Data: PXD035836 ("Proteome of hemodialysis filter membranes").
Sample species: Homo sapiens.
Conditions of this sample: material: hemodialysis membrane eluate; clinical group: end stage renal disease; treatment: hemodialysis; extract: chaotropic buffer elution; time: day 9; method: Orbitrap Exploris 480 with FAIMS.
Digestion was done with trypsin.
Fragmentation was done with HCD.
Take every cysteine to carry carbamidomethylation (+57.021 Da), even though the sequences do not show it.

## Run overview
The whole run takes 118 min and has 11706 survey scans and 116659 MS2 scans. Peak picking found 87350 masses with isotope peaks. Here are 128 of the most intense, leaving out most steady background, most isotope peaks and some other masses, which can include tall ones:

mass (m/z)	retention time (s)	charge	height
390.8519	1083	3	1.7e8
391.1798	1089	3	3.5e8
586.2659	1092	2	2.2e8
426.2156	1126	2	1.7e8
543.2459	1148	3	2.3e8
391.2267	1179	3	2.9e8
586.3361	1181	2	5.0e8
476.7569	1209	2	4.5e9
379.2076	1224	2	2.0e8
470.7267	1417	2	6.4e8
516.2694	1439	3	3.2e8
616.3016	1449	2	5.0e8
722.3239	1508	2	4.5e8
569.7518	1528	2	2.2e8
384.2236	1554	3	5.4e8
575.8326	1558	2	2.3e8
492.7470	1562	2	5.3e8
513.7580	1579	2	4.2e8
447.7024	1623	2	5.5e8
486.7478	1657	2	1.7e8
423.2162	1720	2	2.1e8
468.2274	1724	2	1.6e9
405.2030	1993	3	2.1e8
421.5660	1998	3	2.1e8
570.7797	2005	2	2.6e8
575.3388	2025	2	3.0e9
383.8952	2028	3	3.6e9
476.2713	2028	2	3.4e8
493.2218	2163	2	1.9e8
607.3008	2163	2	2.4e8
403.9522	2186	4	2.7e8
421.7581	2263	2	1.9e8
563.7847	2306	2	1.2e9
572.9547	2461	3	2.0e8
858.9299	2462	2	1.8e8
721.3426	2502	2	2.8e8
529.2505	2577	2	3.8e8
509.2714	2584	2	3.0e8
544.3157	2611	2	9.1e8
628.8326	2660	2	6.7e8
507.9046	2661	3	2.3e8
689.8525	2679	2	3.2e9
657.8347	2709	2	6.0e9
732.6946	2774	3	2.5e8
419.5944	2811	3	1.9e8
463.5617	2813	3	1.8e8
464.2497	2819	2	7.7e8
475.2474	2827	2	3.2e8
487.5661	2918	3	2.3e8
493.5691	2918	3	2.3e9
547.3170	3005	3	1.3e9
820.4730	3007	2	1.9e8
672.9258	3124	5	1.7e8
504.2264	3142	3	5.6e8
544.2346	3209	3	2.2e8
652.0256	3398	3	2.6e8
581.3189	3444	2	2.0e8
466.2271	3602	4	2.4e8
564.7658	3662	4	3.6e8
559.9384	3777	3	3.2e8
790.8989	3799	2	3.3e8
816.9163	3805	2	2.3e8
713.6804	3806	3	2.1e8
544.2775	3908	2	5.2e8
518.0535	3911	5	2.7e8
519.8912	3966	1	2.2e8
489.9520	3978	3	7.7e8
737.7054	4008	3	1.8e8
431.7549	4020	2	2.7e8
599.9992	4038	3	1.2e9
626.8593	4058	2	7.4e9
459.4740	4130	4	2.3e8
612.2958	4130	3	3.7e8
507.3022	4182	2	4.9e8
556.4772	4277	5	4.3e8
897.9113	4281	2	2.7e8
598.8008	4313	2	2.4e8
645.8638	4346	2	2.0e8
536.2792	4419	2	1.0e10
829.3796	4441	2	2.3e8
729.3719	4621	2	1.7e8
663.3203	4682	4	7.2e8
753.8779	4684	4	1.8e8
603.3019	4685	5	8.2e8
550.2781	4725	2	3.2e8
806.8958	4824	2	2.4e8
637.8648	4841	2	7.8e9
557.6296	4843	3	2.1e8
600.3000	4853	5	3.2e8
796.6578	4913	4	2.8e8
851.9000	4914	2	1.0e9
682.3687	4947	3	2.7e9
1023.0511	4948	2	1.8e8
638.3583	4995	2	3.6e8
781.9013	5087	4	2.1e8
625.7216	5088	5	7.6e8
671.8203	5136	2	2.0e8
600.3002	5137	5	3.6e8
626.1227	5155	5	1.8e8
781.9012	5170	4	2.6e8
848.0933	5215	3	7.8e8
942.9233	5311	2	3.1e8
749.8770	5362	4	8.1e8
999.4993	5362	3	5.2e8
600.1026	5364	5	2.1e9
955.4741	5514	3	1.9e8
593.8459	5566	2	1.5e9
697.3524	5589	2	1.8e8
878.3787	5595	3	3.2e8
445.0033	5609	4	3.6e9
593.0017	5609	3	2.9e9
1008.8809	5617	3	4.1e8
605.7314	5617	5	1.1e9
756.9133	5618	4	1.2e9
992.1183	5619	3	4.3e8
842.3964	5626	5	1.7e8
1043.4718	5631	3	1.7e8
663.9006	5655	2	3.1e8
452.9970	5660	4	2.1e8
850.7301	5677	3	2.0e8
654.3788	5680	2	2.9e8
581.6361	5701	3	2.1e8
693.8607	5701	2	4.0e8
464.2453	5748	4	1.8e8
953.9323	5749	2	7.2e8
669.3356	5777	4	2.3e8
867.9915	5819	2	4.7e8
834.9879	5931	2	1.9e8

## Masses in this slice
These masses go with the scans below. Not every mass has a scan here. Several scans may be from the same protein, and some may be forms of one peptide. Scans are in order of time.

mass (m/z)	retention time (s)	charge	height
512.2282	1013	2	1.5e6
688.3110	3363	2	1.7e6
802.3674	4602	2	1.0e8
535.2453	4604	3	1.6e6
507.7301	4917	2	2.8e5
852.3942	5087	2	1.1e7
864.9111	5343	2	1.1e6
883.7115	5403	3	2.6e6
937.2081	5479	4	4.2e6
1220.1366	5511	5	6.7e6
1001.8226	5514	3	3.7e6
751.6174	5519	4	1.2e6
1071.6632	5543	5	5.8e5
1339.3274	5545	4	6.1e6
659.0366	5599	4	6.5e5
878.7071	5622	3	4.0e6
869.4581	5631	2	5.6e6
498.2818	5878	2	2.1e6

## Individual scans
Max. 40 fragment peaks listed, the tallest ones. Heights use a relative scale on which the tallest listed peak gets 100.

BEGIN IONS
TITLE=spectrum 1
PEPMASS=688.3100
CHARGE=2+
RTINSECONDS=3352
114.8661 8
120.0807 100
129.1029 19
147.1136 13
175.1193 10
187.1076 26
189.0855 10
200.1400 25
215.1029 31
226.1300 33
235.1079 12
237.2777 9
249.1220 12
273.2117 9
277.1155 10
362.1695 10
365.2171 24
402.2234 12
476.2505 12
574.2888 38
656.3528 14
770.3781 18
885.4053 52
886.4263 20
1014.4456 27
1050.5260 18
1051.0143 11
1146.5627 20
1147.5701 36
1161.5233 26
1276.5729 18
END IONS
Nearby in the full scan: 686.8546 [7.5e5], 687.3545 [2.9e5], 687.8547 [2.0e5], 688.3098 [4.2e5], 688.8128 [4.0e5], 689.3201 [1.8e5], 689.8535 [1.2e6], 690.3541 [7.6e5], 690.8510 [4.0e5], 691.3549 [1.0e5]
Peak assignments:
m/z 120.0807: imm. F
m/z 885.4053: y7
m/z 215.1029: b2
m/z 1014.4456: y8
m/z 187.1076: a2
m/z 1161.5233: y9
m/z 200.1400: y2-H2O
m/z 365.2171: y3
m/z 129.1029: y1-H2O
m/z 770.3781: y6
m/z 1276.5729: y10
m/z 656.3528: y5
m/z 147.1136: y1
m/z 249.1220: internal FE-CO
m/z 476.2505: y4-NH3
m/z 277.1155: internal FE
m/z 362.1695: b3
Putative peptide: VDFEDNYQFAK (99%)
Protein: Ficolin-2 (FCN2, Q15485)

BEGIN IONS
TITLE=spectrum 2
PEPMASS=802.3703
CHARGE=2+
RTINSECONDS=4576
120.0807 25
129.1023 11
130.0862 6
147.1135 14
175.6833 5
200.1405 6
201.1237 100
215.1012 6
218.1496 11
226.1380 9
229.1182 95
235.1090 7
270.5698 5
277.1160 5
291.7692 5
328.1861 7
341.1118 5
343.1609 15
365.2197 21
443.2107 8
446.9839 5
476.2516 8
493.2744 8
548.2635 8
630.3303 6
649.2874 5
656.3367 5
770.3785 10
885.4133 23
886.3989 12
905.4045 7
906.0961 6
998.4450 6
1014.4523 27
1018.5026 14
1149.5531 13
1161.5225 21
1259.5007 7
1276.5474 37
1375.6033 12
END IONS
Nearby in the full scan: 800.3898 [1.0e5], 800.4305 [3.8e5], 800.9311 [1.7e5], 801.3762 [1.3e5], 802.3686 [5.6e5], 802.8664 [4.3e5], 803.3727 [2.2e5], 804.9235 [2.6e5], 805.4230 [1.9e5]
Relative to scan 1, this peptide measures about 228.12 Da heavier. Shared peaks include scan 1's y1, y3, y6, y7, y8, y9 and y10.
Peak assignments:
m/z 201.1237: a2
m/z 229.1182: b2
m/z 1276.5474: y10
m/z 1014.4523: y8
m/z 120.0807: imm. F
m/z 885.4133: y7
m/z 1161.5225: y9
m/z 365.2197: y3
m/z 147.1135: y1
m/z 1375.6033: y11
m/z 129.1023: y1-H2O
m/z 218.1496: y2
m/z 770.3785: y6
m/z 493.2744: y4
m/z 443.2107: b4
m/z 476.2516: y4-NH3
m/z 328.1861: b3
m/z 1259.5007: y10-NH3
m/z 200.1405: y2-H2O
m/z 130.0862: y1-NH3
m/z 215.1012: internal VD
m/z 656.3367: y5
m/z 277.1160: internal FE
Putative peptide: DLVDFEDNYQFAK (99%)
Protein: Ficolin-2 (FCN2, Q15485)

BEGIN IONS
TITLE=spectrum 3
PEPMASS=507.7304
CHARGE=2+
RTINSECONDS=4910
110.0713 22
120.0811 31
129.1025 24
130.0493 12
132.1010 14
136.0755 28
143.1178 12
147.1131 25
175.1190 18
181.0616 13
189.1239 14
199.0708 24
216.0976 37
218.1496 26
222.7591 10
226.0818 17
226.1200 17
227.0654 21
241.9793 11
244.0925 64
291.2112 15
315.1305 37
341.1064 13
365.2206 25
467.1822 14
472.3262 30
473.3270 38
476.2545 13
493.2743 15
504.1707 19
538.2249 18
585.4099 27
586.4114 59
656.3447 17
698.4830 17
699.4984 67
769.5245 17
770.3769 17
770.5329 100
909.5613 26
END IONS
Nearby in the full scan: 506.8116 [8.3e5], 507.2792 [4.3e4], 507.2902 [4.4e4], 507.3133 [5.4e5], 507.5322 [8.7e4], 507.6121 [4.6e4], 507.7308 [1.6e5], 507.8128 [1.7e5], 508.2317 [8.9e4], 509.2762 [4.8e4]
Relative to scan 1, the neutral mass is about 361.16 Da lighter. The peaks in common include that scan's y1, y3, y5 and y6.
Peak assignments:
m/z 120.0811: imm. F
m/z 136.0755: imm. Y
m/z 218.1496: y2
m/z 147.1131: y1
m/z 365.2206: y3
m/z 129.1025: y1-H2O
m/z 227.0654: b2-H2O
m/z 504.1707: b4-H2O
m/z 656.3447: y5
m/z 770.3769: y6
m/z 493.2743: y4
m/z 341.1064: b3-H2O
m/z 476.2545: y4-NH3
Putative peptide: EDNYQFAK (99%)
Protein: Ficolin-2 (FCN2, Q15485)

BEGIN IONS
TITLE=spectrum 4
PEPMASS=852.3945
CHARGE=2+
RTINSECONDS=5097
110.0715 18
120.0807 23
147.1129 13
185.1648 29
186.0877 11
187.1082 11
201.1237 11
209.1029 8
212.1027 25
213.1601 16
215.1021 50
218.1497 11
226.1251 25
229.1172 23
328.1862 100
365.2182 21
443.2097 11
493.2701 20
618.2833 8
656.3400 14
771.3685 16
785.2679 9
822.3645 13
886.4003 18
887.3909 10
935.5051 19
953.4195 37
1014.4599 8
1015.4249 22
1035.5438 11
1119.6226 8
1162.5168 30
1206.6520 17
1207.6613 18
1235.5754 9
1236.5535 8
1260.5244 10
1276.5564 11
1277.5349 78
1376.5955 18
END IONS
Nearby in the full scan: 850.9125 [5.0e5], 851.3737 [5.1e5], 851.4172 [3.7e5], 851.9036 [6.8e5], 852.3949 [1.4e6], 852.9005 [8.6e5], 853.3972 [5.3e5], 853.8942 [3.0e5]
Against scan 2, this peptide measures about 100.05 Da heavier. The peaks in common include that scan's y1, y2, y3, y4 and y5. Moved by the same mass: that scan's y10 to 1376.5955 (y11 here).
Peak assignments:
m/z 328.1862: b3
m/z 1277.5349: y10
m/z 215.1021: b2
m/z 1162.5168: y9
m/z 185.1648: internal LV-CO
m/z 120.0807: imm. F
m/z 229.1172: internal DL
m/z 1015.4249: y8
m/z 365.2182: y3
m/z 493.2701: y4
m/z 886.4003: y7
m/z 1376.5955: y11
m/z 771.3685: y6
m/z 213.1601: internal LV
m/z 656.3400: y5
m/z 147.1129: y1
m/z 201.1237: y2-NH3
m/z 218.1497: y2
m/z 187.1082: a2
Putative peptide: VDLVDFEDN[+0.9840]YQFAK (99%)
Protein: Ficolin-2 (FCN2, Q15485)

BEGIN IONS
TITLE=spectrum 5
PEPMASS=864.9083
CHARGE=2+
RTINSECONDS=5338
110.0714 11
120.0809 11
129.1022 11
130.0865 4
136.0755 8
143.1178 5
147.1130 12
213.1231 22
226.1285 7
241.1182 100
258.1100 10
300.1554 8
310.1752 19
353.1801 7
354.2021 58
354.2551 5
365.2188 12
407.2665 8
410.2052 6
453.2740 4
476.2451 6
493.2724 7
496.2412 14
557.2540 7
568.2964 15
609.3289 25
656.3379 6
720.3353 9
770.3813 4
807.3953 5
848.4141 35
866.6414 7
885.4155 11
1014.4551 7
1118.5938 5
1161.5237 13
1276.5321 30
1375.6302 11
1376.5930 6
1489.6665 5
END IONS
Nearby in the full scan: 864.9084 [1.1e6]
Compared with scan 4, the neutral mass is about 25.03 Da heavier. The peaks in common include scan 4's y1, y3, y4 and y5.
Peak assignments:
m/z 241.1182: b2
m/z 354.2021: b3
m/z 1276.5321: y10
m/z 213.1231: a2
m/z 568.2964: b5
m/z 1161.5237: y9
m/z 147.1130: y1
m/z 365.2188: y3
m/z 120.0809: imm. F
m/z 1375.6302: y11
m/z 129.1022: y1-H2O
m/z 885.4155: y7
m/z 136.0755: imm. Y
m/z 493.2724: y4
m/z 1014.4551: y8
m/z 476.2451: y4-NH3
m/z 656.3379: y5
m/z 130.0865: y1-NH3
m/z 770.3813: y6
m/z 453.2740: b4
Putative peptide: [+26.0157]-VDLVDFEDNYQFAK (90%)
Protein: Ficolin-2 (FCN2, Q15485)

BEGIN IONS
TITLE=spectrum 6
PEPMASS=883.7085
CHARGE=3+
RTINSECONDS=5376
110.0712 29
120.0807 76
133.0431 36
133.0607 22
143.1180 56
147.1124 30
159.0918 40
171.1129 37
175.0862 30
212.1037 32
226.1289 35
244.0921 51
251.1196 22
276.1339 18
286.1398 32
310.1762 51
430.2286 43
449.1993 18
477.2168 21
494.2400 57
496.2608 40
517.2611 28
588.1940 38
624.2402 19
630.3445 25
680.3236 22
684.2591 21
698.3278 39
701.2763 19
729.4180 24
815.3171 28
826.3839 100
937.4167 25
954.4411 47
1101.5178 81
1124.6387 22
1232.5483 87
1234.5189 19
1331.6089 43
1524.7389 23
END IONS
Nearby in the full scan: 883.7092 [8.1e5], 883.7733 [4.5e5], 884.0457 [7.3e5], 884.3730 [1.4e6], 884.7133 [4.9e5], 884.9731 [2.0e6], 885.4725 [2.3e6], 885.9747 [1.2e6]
Peak assignments:
m/z 826.3839: y6
m/z 1232.5483: y9
m/z 1101.5178: y8
m/z 120.0807: imm. F
m/z 143.1180: internal AV-CO
m/z 310.1762: y2
m/z 244.0921: b2
m/z 954.4411: y7
m/z 1331.6089: y10
m/z 496.2608: y3
m/z 159.0918: imm. W
m/z 698.3278: y4
m/z 588.1940: b5
m/z 171.1129: internal AV
m/z 133.0431: imm. C(cam)
m/z 147.1124: y1
m/z 815.3171: b7
m/z 937.4167: y7-NH3
m/z 684.2591: b6-NH3
m/z 701.2763: b6
m/z 276.1339: internal FQ
Putative peptide: DQDNDLNTGNCAVMFQGAW[+15.9949]WYK (95%)
Protein: Ficolin-2 (FCN2, Q15485)

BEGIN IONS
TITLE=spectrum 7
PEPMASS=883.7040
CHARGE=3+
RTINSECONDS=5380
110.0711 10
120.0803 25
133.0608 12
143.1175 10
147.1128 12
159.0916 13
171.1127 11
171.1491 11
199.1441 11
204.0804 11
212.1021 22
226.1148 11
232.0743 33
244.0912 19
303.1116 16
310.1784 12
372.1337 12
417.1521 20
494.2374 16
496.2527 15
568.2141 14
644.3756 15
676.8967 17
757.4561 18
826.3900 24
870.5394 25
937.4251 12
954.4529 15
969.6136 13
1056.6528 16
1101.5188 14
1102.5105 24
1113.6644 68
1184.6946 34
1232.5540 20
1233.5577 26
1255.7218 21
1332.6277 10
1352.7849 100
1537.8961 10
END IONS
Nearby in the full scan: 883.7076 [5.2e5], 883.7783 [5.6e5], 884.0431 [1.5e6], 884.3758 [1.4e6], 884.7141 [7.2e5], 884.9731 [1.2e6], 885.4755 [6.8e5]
Peak assignments:
m/z 1233.5577: y9 isotope
m/z 120.0803: imm. F
m/z 826.3900: y6
m/z 1232.5540: y9
m/z 244.0912: b2
m/z 496.2527: y3
m/z 954.4529: y7
m/z 1101.5188: y8
m/z 159.0916: imm. W
m/z 147.1128: y1
m/z 937.4251: y7-NH3
m/z 310.1784: y2
Putative peptide: DQDNDLNTGNCAVMFQGAW[+15.9949]WYK (35%)
Protein: Ficolin-2 (FCN2, Q15485), if the peptide is right

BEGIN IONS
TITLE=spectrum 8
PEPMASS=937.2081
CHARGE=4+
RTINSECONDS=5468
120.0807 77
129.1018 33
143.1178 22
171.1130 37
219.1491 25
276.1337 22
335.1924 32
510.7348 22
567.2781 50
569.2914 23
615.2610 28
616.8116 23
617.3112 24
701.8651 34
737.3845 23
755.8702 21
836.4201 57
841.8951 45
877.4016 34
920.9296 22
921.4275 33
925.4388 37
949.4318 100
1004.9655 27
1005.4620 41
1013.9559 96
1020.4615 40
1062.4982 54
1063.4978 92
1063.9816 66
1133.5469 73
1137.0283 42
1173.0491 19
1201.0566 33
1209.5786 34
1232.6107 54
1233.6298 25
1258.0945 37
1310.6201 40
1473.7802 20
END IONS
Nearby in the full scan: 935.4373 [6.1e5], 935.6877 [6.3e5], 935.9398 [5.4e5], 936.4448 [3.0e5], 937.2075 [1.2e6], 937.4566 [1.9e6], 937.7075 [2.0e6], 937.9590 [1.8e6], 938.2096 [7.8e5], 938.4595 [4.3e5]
Peak assignments:
m/z 949.4318: y18++
m/z 1013.9559: y19++
m/z 1063.4978: y20++
m/z 120.0807: imm. F
m/z 1133.5469: b10
m/z 1062.4982: y9
m/z 1232.6107: b11
m/z 567.2781: b10++
m/z 841.8951: y15++
m/z 1137.0283: y21++
m/z 1005.4620: y19-H2O++ isotope
m/z 1310.6201: y11
m/z 1020.4615: b9
m/z 171.1130: b2
m/z 925.4388: y8
m/z 701.8651: b13++
m/z 1209.5786: y10
m/z 877.4016: y16++
m/z 921.4275: y17++ isotope
m/z 1201.0566: y23++
m/z 129.1018: y1-H2O
m/z 335.1924: y3
m/z 615.2610: b6
m/z 1004.9655: y19-H2O++
m/z 617.3112: b11++ isotope
m/z 737.3845: b14++
m/z 569.2914: y5
m/z 616.8116: b11++
m/z 920.9296: y17++
m/z 510.7348: b9++
m/z 276.1337: internal GAF
m/z 143.1178: a2
m/z 755.8702: y13++
m/z 1473.7802: b14
Putative peptide: VADEAEKYNLVLGAFVEGSAGDSLTFHNNQSFSTK (99%)
Protein: Ficolin-2 (FCN2, Q15485)

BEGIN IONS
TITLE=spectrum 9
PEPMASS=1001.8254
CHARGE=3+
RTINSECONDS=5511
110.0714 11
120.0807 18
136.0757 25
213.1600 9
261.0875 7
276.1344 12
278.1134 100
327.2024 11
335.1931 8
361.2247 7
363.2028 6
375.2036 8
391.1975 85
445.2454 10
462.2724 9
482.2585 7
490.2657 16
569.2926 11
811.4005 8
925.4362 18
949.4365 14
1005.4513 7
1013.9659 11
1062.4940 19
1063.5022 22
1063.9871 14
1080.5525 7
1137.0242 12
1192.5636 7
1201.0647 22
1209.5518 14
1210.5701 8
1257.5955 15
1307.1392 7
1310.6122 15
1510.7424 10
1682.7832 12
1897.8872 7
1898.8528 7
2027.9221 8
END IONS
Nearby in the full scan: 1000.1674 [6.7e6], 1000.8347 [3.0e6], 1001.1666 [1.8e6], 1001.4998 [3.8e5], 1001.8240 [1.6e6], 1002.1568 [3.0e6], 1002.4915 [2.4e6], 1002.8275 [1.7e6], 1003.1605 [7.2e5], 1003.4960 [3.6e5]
Compared with scan 8, this peptide measures about 742.35 Da lighter. Recurring here: scan 8's y9, y10, y11, y18++, y19++, y20++, y21++ and y23++. Shifted by that mass: that scan's b9 to 278.1134 (b2 here), b10 to 391.1975 (b3 here), b11 to 490.2657 (b4 here).
Peak assignments:
m/z 278.1134: b2
m/z 391.1975: b3
m/z 136.0757: imm. Y
m/z 1201.0647: y23++
m/z 1063.5022: y20++
m/z 1062.4940: y9
m/z 120.0807: imm. F
m/z 925.4362: y8
m/z 490.2657: b4
m/z 1310.6122: y11
m/z 1257.5955: y24++
m/z 1209.5518: y10
m/z 949.4365: y18++
m/z 1137.0242: y21++
m/z 276.1344: internal GAF
m/z 1682.7832: y15
m/z 110.0714: imm. H
m/z 1013.9659: y19++
m/z 327.2024: internal NLV
m/z 569.2926: y5
m/z 1510.7424: y13
m/z 462.2724: a4
m/z 213.1600: internal LV
m/z 375.2036: internal GAFV
m/z 335.1931: y3
m/z 811.4005: y7
m/z 1005.4513: y19-NH3++
m/z 1897.8872: y18
m/z 482.2585: y4
m/z 261.0875: b2-NH3
m/z 1307.1392: y25++
m/z 363.2028: a3
Putative peptide: YNLVLGAFVEGSAGDSLTFHNNQSFSTK (99%)
Protein: Ficolin-2 (FCN2, Q15485)

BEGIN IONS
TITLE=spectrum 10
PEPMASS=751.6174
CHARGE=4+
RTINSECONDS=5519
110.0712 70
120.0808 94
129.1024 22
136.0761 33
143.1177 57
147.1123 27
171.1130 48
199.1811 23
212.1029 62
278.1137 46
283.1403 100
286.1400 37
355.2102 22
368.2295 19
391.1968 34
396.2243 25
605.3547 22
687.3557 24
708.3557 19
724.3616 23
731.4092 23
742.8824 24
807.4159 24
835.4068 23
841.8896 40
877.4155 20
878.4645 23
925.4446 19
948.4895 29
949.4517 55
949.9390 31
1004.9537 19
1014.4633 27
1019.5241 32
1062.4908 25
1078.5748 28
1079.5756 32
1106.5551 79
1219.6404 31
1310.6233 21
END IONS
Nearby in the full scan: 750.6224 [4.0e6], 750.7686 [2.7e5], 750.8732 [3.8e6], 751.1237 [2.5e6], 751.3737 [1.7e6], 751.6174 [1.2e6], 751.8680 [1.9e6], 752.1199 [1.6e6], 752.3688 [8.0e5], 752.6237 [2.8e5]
The same neutral mass as scan 9, at another charge and at about the same time. Recurring here: scan 9's b2, b3, y8, y9, y11 and y18++.
Peak assignments:
m/z 120.0808: imm. F
m/z 110.0712: imm. H
m/z 949.4517: y18++
m/z 278.1137: b2
m/z 841.8896: y15++
m/z 286.1400: internal VEG
m/z 391.1968: b3
m/z 136.0761: imm. Y
m/z 147.1123: y1
m/z 1062.4908: y9
m/z 731.4092: b7
m/z 878.4645: b8
m/z 129.1024: y1-H2O
m/z 1310.6233: y11
m/z 877.4155: y16++
m/z 925.4446: y8
m/z 1004.9537: y19-H2O++
Putative peptide: YNLVLGAFVEGSAGDSLTFHNNQSFSTK (90%)
Protein: Ficolin-2 (FCN2, Q15485)

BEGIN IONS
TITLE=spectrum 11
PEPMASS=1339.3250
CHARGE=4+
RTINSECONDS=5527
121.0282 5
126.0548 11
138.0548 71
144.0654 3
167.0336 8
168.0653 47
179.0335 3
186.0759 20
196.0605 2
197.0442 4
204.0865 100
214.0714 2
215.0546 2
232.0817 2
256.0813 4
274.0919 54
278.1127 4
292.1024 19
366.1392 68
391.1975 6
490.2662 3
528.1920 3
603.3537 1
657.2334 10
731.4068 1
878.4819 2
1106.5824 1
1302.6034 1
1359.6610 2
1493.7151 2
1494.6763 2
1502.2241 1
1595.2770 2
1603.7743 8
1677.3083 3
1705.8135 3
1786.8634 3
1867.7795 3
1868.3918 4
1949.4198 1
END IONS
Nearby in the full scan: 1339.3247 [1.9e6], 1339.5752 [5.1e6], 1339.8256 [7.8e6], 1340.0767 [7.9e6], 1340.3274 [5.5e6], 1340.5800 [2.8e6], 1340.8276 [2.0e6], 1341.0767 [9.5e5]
Peak assignments:
m/z 204.0865: ox HexNAc
m/z 138.0548: ox HexNAc fragment
m/z 366.1392: ox HexHexNAc
m/z 168.0653: ox HexNAc-2H2O
m/z 186.0759: ox HexNAc-H2O
m/z 1603.7743: Y1++
m/z 391.1975: b3
m/z 278.1127: b2
m/z 144.0654: ox HexNAc fragment
m/z 528.1920: ox Hex2HexNAc
m/z 490.2662: b4
m/z 1493.7151: b15
m/z 878.4819: b8
m/z 1106.5824: b10
m/z 1502.2241: Y0++
m/z 731.4068: b7
m/z 603.3537: b5
Putative peptide: YNLVLGAFVEGSAGDSLTFHNNQSFSTK with an N-glycan of about 2351 Da, composition not settled (90%)
Protein: Ficolin-2 (FCN2, Q15485)

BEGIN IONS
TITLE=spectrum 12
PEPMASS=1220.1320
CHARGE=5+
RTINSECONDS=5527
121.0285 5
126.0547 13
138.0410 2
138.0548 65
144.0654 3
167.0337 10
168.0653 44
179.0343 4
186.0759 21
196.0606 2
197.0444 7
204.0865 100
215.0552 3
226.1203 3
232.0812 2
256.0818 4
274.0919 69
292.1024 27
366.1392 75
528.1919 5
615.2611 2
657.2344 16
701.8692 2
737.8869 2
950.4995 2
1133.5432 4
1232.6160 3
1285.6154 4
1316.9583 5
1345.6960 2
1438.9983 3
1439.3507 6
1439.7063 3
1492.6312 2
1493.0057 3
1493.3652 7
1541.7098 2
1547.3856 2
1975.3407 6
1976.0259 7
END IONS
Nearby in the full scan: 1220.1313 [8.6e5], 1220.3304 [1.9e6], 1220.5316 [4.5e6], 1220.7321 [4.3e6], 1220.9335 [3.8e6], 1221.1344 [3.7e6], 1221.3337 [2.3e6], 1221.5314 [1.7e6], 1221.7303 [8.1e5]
Peak assignments: none made
Putative peptide: none found

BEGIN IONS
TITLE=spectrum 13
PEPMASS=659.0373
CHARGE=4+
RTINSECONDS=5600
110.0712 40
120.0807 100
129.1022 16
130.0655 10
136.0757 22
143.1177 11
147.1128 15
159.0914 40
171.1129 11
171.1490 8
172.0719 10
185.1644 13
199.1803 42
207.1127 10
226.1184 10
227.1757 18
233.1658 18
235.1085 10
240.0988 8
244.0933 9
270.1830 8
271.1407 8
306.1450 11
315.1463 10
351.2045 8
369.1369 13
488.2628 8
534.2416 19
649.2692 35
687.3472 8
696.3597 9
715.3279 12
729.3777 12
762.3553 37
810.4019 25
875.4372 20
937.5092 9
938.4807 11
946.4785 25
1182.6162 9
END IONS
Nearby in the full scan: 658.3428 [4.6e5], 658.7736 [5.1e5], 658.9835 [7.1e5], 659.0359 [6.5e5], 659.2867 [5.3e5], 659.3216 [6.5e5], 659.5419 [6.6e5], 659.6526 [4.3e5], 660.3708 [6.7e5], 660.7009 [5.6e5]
Relative to scan 6, the neutral mass is about 15.98 Da lighter. The peaks in common include scan 6's b2 and y1. Shifted by that mass: scan 6's y6 to 810.4019.
Peak assignments:
m/z 120.0807: imm. F
m/z 159.0914: imm. W
m/z 810.4019: y6
m/z 136.0757: imm. Y
m/z 129.1022: y1-H2O
m/z 147.1128: y1
m/z 315.1463: internal GAW
m/z 244.0933: b2
Putative peptide: DQDNDLNTGNCAVMFQGAWWYK (60%)
Protein: Ficolin-2 (FCN2, Q15485), if the peptide is right

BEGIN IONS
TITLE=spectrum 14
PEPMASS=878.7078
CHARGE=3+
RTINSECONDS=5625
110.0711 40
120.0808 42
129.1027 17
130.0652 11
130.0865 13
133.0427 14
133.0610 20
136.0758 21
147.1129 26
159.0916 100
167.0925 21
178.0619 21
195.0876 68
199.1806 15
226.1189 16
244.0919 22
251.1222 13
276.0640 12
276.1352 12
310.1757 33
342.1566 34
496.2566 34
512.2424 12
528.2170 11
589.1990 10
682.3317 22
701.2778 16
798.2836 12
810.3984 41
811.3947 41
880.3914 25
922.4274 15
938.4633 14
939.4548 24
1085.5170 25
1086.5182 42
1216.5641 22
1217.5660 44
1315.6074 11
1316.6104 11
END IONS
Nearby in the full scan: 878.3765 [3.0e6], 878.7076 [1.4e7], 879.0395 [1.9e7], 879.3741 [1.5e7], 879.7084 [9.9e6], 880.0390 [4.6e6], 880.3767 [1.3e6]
Peak assignments:
m/z 159.0916: imm. W
m/z 120.0808: imm. F
m/z 811.3947: y6 isotope
m/z 810.3984: y6
m/z 496.2566: y3
m/z 310.1757: y2
m/z 147.1129: y1
m/z 1085.5170: y8
m/z 1216.5641: y9
m/z 244.0919: b2
m/z 682.3317: y4
m/z 136.0758: imm. Y
m/z 129.1027: y1-H2O
m/z 701.2778: b6
m/z 133.0427: imm. C(cam)
m/z 938.4633: y7
m/z 130.0865: y1-NH3
m/z 276.0640: internal N[+0.9840]C
m/z 276.1352: internal FQ
m/z 798.2836: b7-NH3
m/z 1316.6104: y10 isotope
m/z 1315.6074: y10
Putative peptide: DQDNDLNTGN[+0.9840]CAVMFQGAWWYK (30%); DQDNDLN[+0.9840]TGNCAVMFQGAWWYK (25%); DQDNDLNTGNCAVMFQGAWWYK with an M+1 precursor (25%); DQDNDLNTGNCAVMFQ[+0.9840]GAWWYK (10%)
Protein: Ficolin-2 (FCN2, Q15485)

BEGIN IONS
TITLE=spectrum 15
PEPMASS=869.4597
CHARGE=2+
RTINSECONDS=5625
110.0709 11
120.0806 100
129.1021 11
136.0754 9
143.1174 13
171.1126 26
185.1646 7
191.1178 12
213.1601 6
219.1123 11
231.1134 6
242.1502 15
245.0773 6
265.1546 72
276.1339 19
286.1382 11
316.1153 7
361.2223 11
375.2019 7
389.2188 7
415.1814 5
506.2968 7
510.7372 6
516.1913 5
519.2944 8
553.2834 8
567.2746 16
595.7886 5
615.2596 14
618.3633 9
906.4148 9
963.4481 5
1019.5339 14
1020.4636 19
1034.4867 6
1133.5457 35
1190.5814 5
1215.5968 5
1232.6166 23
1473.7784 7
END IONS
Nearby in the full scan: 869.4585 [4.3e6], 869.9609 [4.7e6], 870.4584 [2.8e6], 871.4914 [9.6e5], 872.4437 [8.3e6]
Compared with scan 8, this peptide measures about 2007.90 Da lighter. The peaks in common include that scan's b2, b6, b9, b9++, b10, b10++ and b11.
Peak assignments:
m/z 120.0806: imm. F
m/z 265.1546: y2
m/z 1133.5457: b10
m/z 171.1126: b2
m/z 1232.6166: b11
m/z 1020.4636: b9
m/z 276.1339: internal GAF
m/z 567.2746: b10++
m/z 242.1502: internal LGA
m/z 615.2596: b6
m/z 143.1174: a2
m/z 191.1178: internal AF-CO
m/z 286.1382: b3
m/z 219.1123: internal AF
m/z 906.4148: b8
m/z 136.0754: imm. Y
m/z 519.2944: internal KYNL
m/z 185.1646: internal LV-CO
m/z 316.1153: internal ADE
m/z 389.2188: internal LGAF
m/z 375.2019: y4-H2O
m/z 506.2968: y5
m/z 213.1601: internal LV
m/z 510.7372: b9++
m/z 245.0773: internal DE
m/z 1215.5968: b11-NH3
m/z 415.1814: b4
Putative peptide: VADEAEKYNLVLGAFV (99%)
Protein: Ficolin-2 (FCN2, Q15485)

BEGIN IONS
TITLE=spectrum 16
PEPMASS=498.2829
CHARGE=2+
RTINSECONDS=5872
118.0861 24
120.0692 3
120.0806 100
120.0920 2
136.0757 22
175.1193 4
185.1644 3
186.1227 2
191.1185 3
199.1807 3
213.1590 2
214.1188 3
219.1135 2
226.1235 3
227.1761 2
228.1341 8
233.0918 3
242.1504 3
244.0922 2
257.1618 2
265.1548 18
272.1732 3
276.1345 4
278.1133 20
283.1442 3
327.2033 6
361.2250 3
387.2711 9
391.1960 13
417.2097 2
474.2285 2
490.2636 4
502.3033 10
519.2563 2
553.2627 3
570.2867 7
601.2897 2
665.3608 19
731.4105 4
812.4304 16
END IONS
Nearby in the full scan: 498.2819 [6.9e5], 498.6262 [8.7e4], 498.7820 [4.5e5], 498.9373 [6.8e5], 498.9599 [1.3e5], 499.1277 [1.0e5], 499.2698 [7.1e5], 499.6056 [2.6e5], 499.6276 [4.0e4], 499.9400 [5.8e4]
Compared with scan 15, this peptide measures about 742.35 Da lighter. The peaks in common include scan 15's y2. Shifted by that mass: that scan's b9 to 278.1133 (b2 here), b10 to 391.1960 (b3 here), b11 to 490.2636 (b4 here).
Peak assignments:
m/z 120.0806: imm. F
m/z 118.0861: y1
m/z 136.0757: imm. Y
m/z 278.1133: b2
m/z 265.1548: y2
m/z 391.1960: b3
m/z 228.1341: internal NL
m/z 327.2033: internal NLV
m/z 276.1345: internal GAF
m/z 731.4105: b7
m/z 490.2636: b4
m/z 242.1504: internal LGA
m/z 191.1185: internal AF-CO
m/z 185.1644: internal LV-CO
m/z 213.1590: internal LV
m/z 219.1135: internal AF
Putative peptide: YNLVLGAFV (98%)
Protein: Ficolin-2 (FCN2, Q15485)

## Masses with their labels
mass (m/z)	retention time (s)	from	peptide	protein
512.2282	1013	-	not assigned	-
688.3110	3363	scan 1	VDFEDNYQFAK	FCN2
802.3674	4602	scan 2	DLVDFEDNYQFAK	FCN2
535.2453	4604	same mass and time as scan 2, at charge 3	DLVDFEDNYQFAK	FCN2
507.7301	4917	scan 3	EDNYQFAK	FCN2
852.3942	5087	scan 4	VDLVDFEDN[+0.9840]YQFAK	FCN2
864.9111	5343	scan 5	[+26.0157]-VDLVDFEDNYQFAK	FCN2
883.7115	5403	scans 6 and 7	DQDNDLNTGNCAVMFQGAW[+15.9949]WYK	FCN2
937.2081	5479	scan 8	VADEAEKYNLVLGAFVEGSAGDSLTFHNNQSFSTK	FCN2
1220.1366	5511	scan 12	not assigned	-
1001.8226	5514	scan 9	YNLVLGAFVEGSAGDSLTFHNNQSFSTK	FCN2
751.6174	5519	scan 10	YNLVLGAFVEGSAGDSLTFHNNQSFSTK	FCN2
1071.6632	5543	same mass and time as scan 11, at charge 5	YNLVLGAFVEGSAGDSLTFHNNQSFSTK with an N-glycan of about 2351 Da, composition not settled	FCN2
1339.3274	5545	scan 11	YNLVLGAFVEGSAGDSLTFHNNQSFSTK plus an N-glycan near 2351 Da; its composition is open	FCN2
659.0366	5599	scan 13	DQDNDLNTGNCAVMFQGAWWYK (uncertain)	FCN2, if the peptide is right
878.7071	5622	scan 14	DQDNDLNTGN[+0.9840]CAVMFQGAWWYK (modification uncertain)	FCN2
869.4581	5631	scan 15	VADEAEKYNLVLGAFV	FCN2
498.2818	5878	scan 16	YNLVLGAFV	FCN2

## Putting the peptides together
- Scans 1, 2, 3, 4, 5, 6, 8, 9, 10, 11, 14, 15 and 16: 9 peptides of Ficolin-2 (FCN2, Q15485). These scans cover residues 193-206 and 212-268 of its 313 residues. Scans 7 and 13 may belong here too.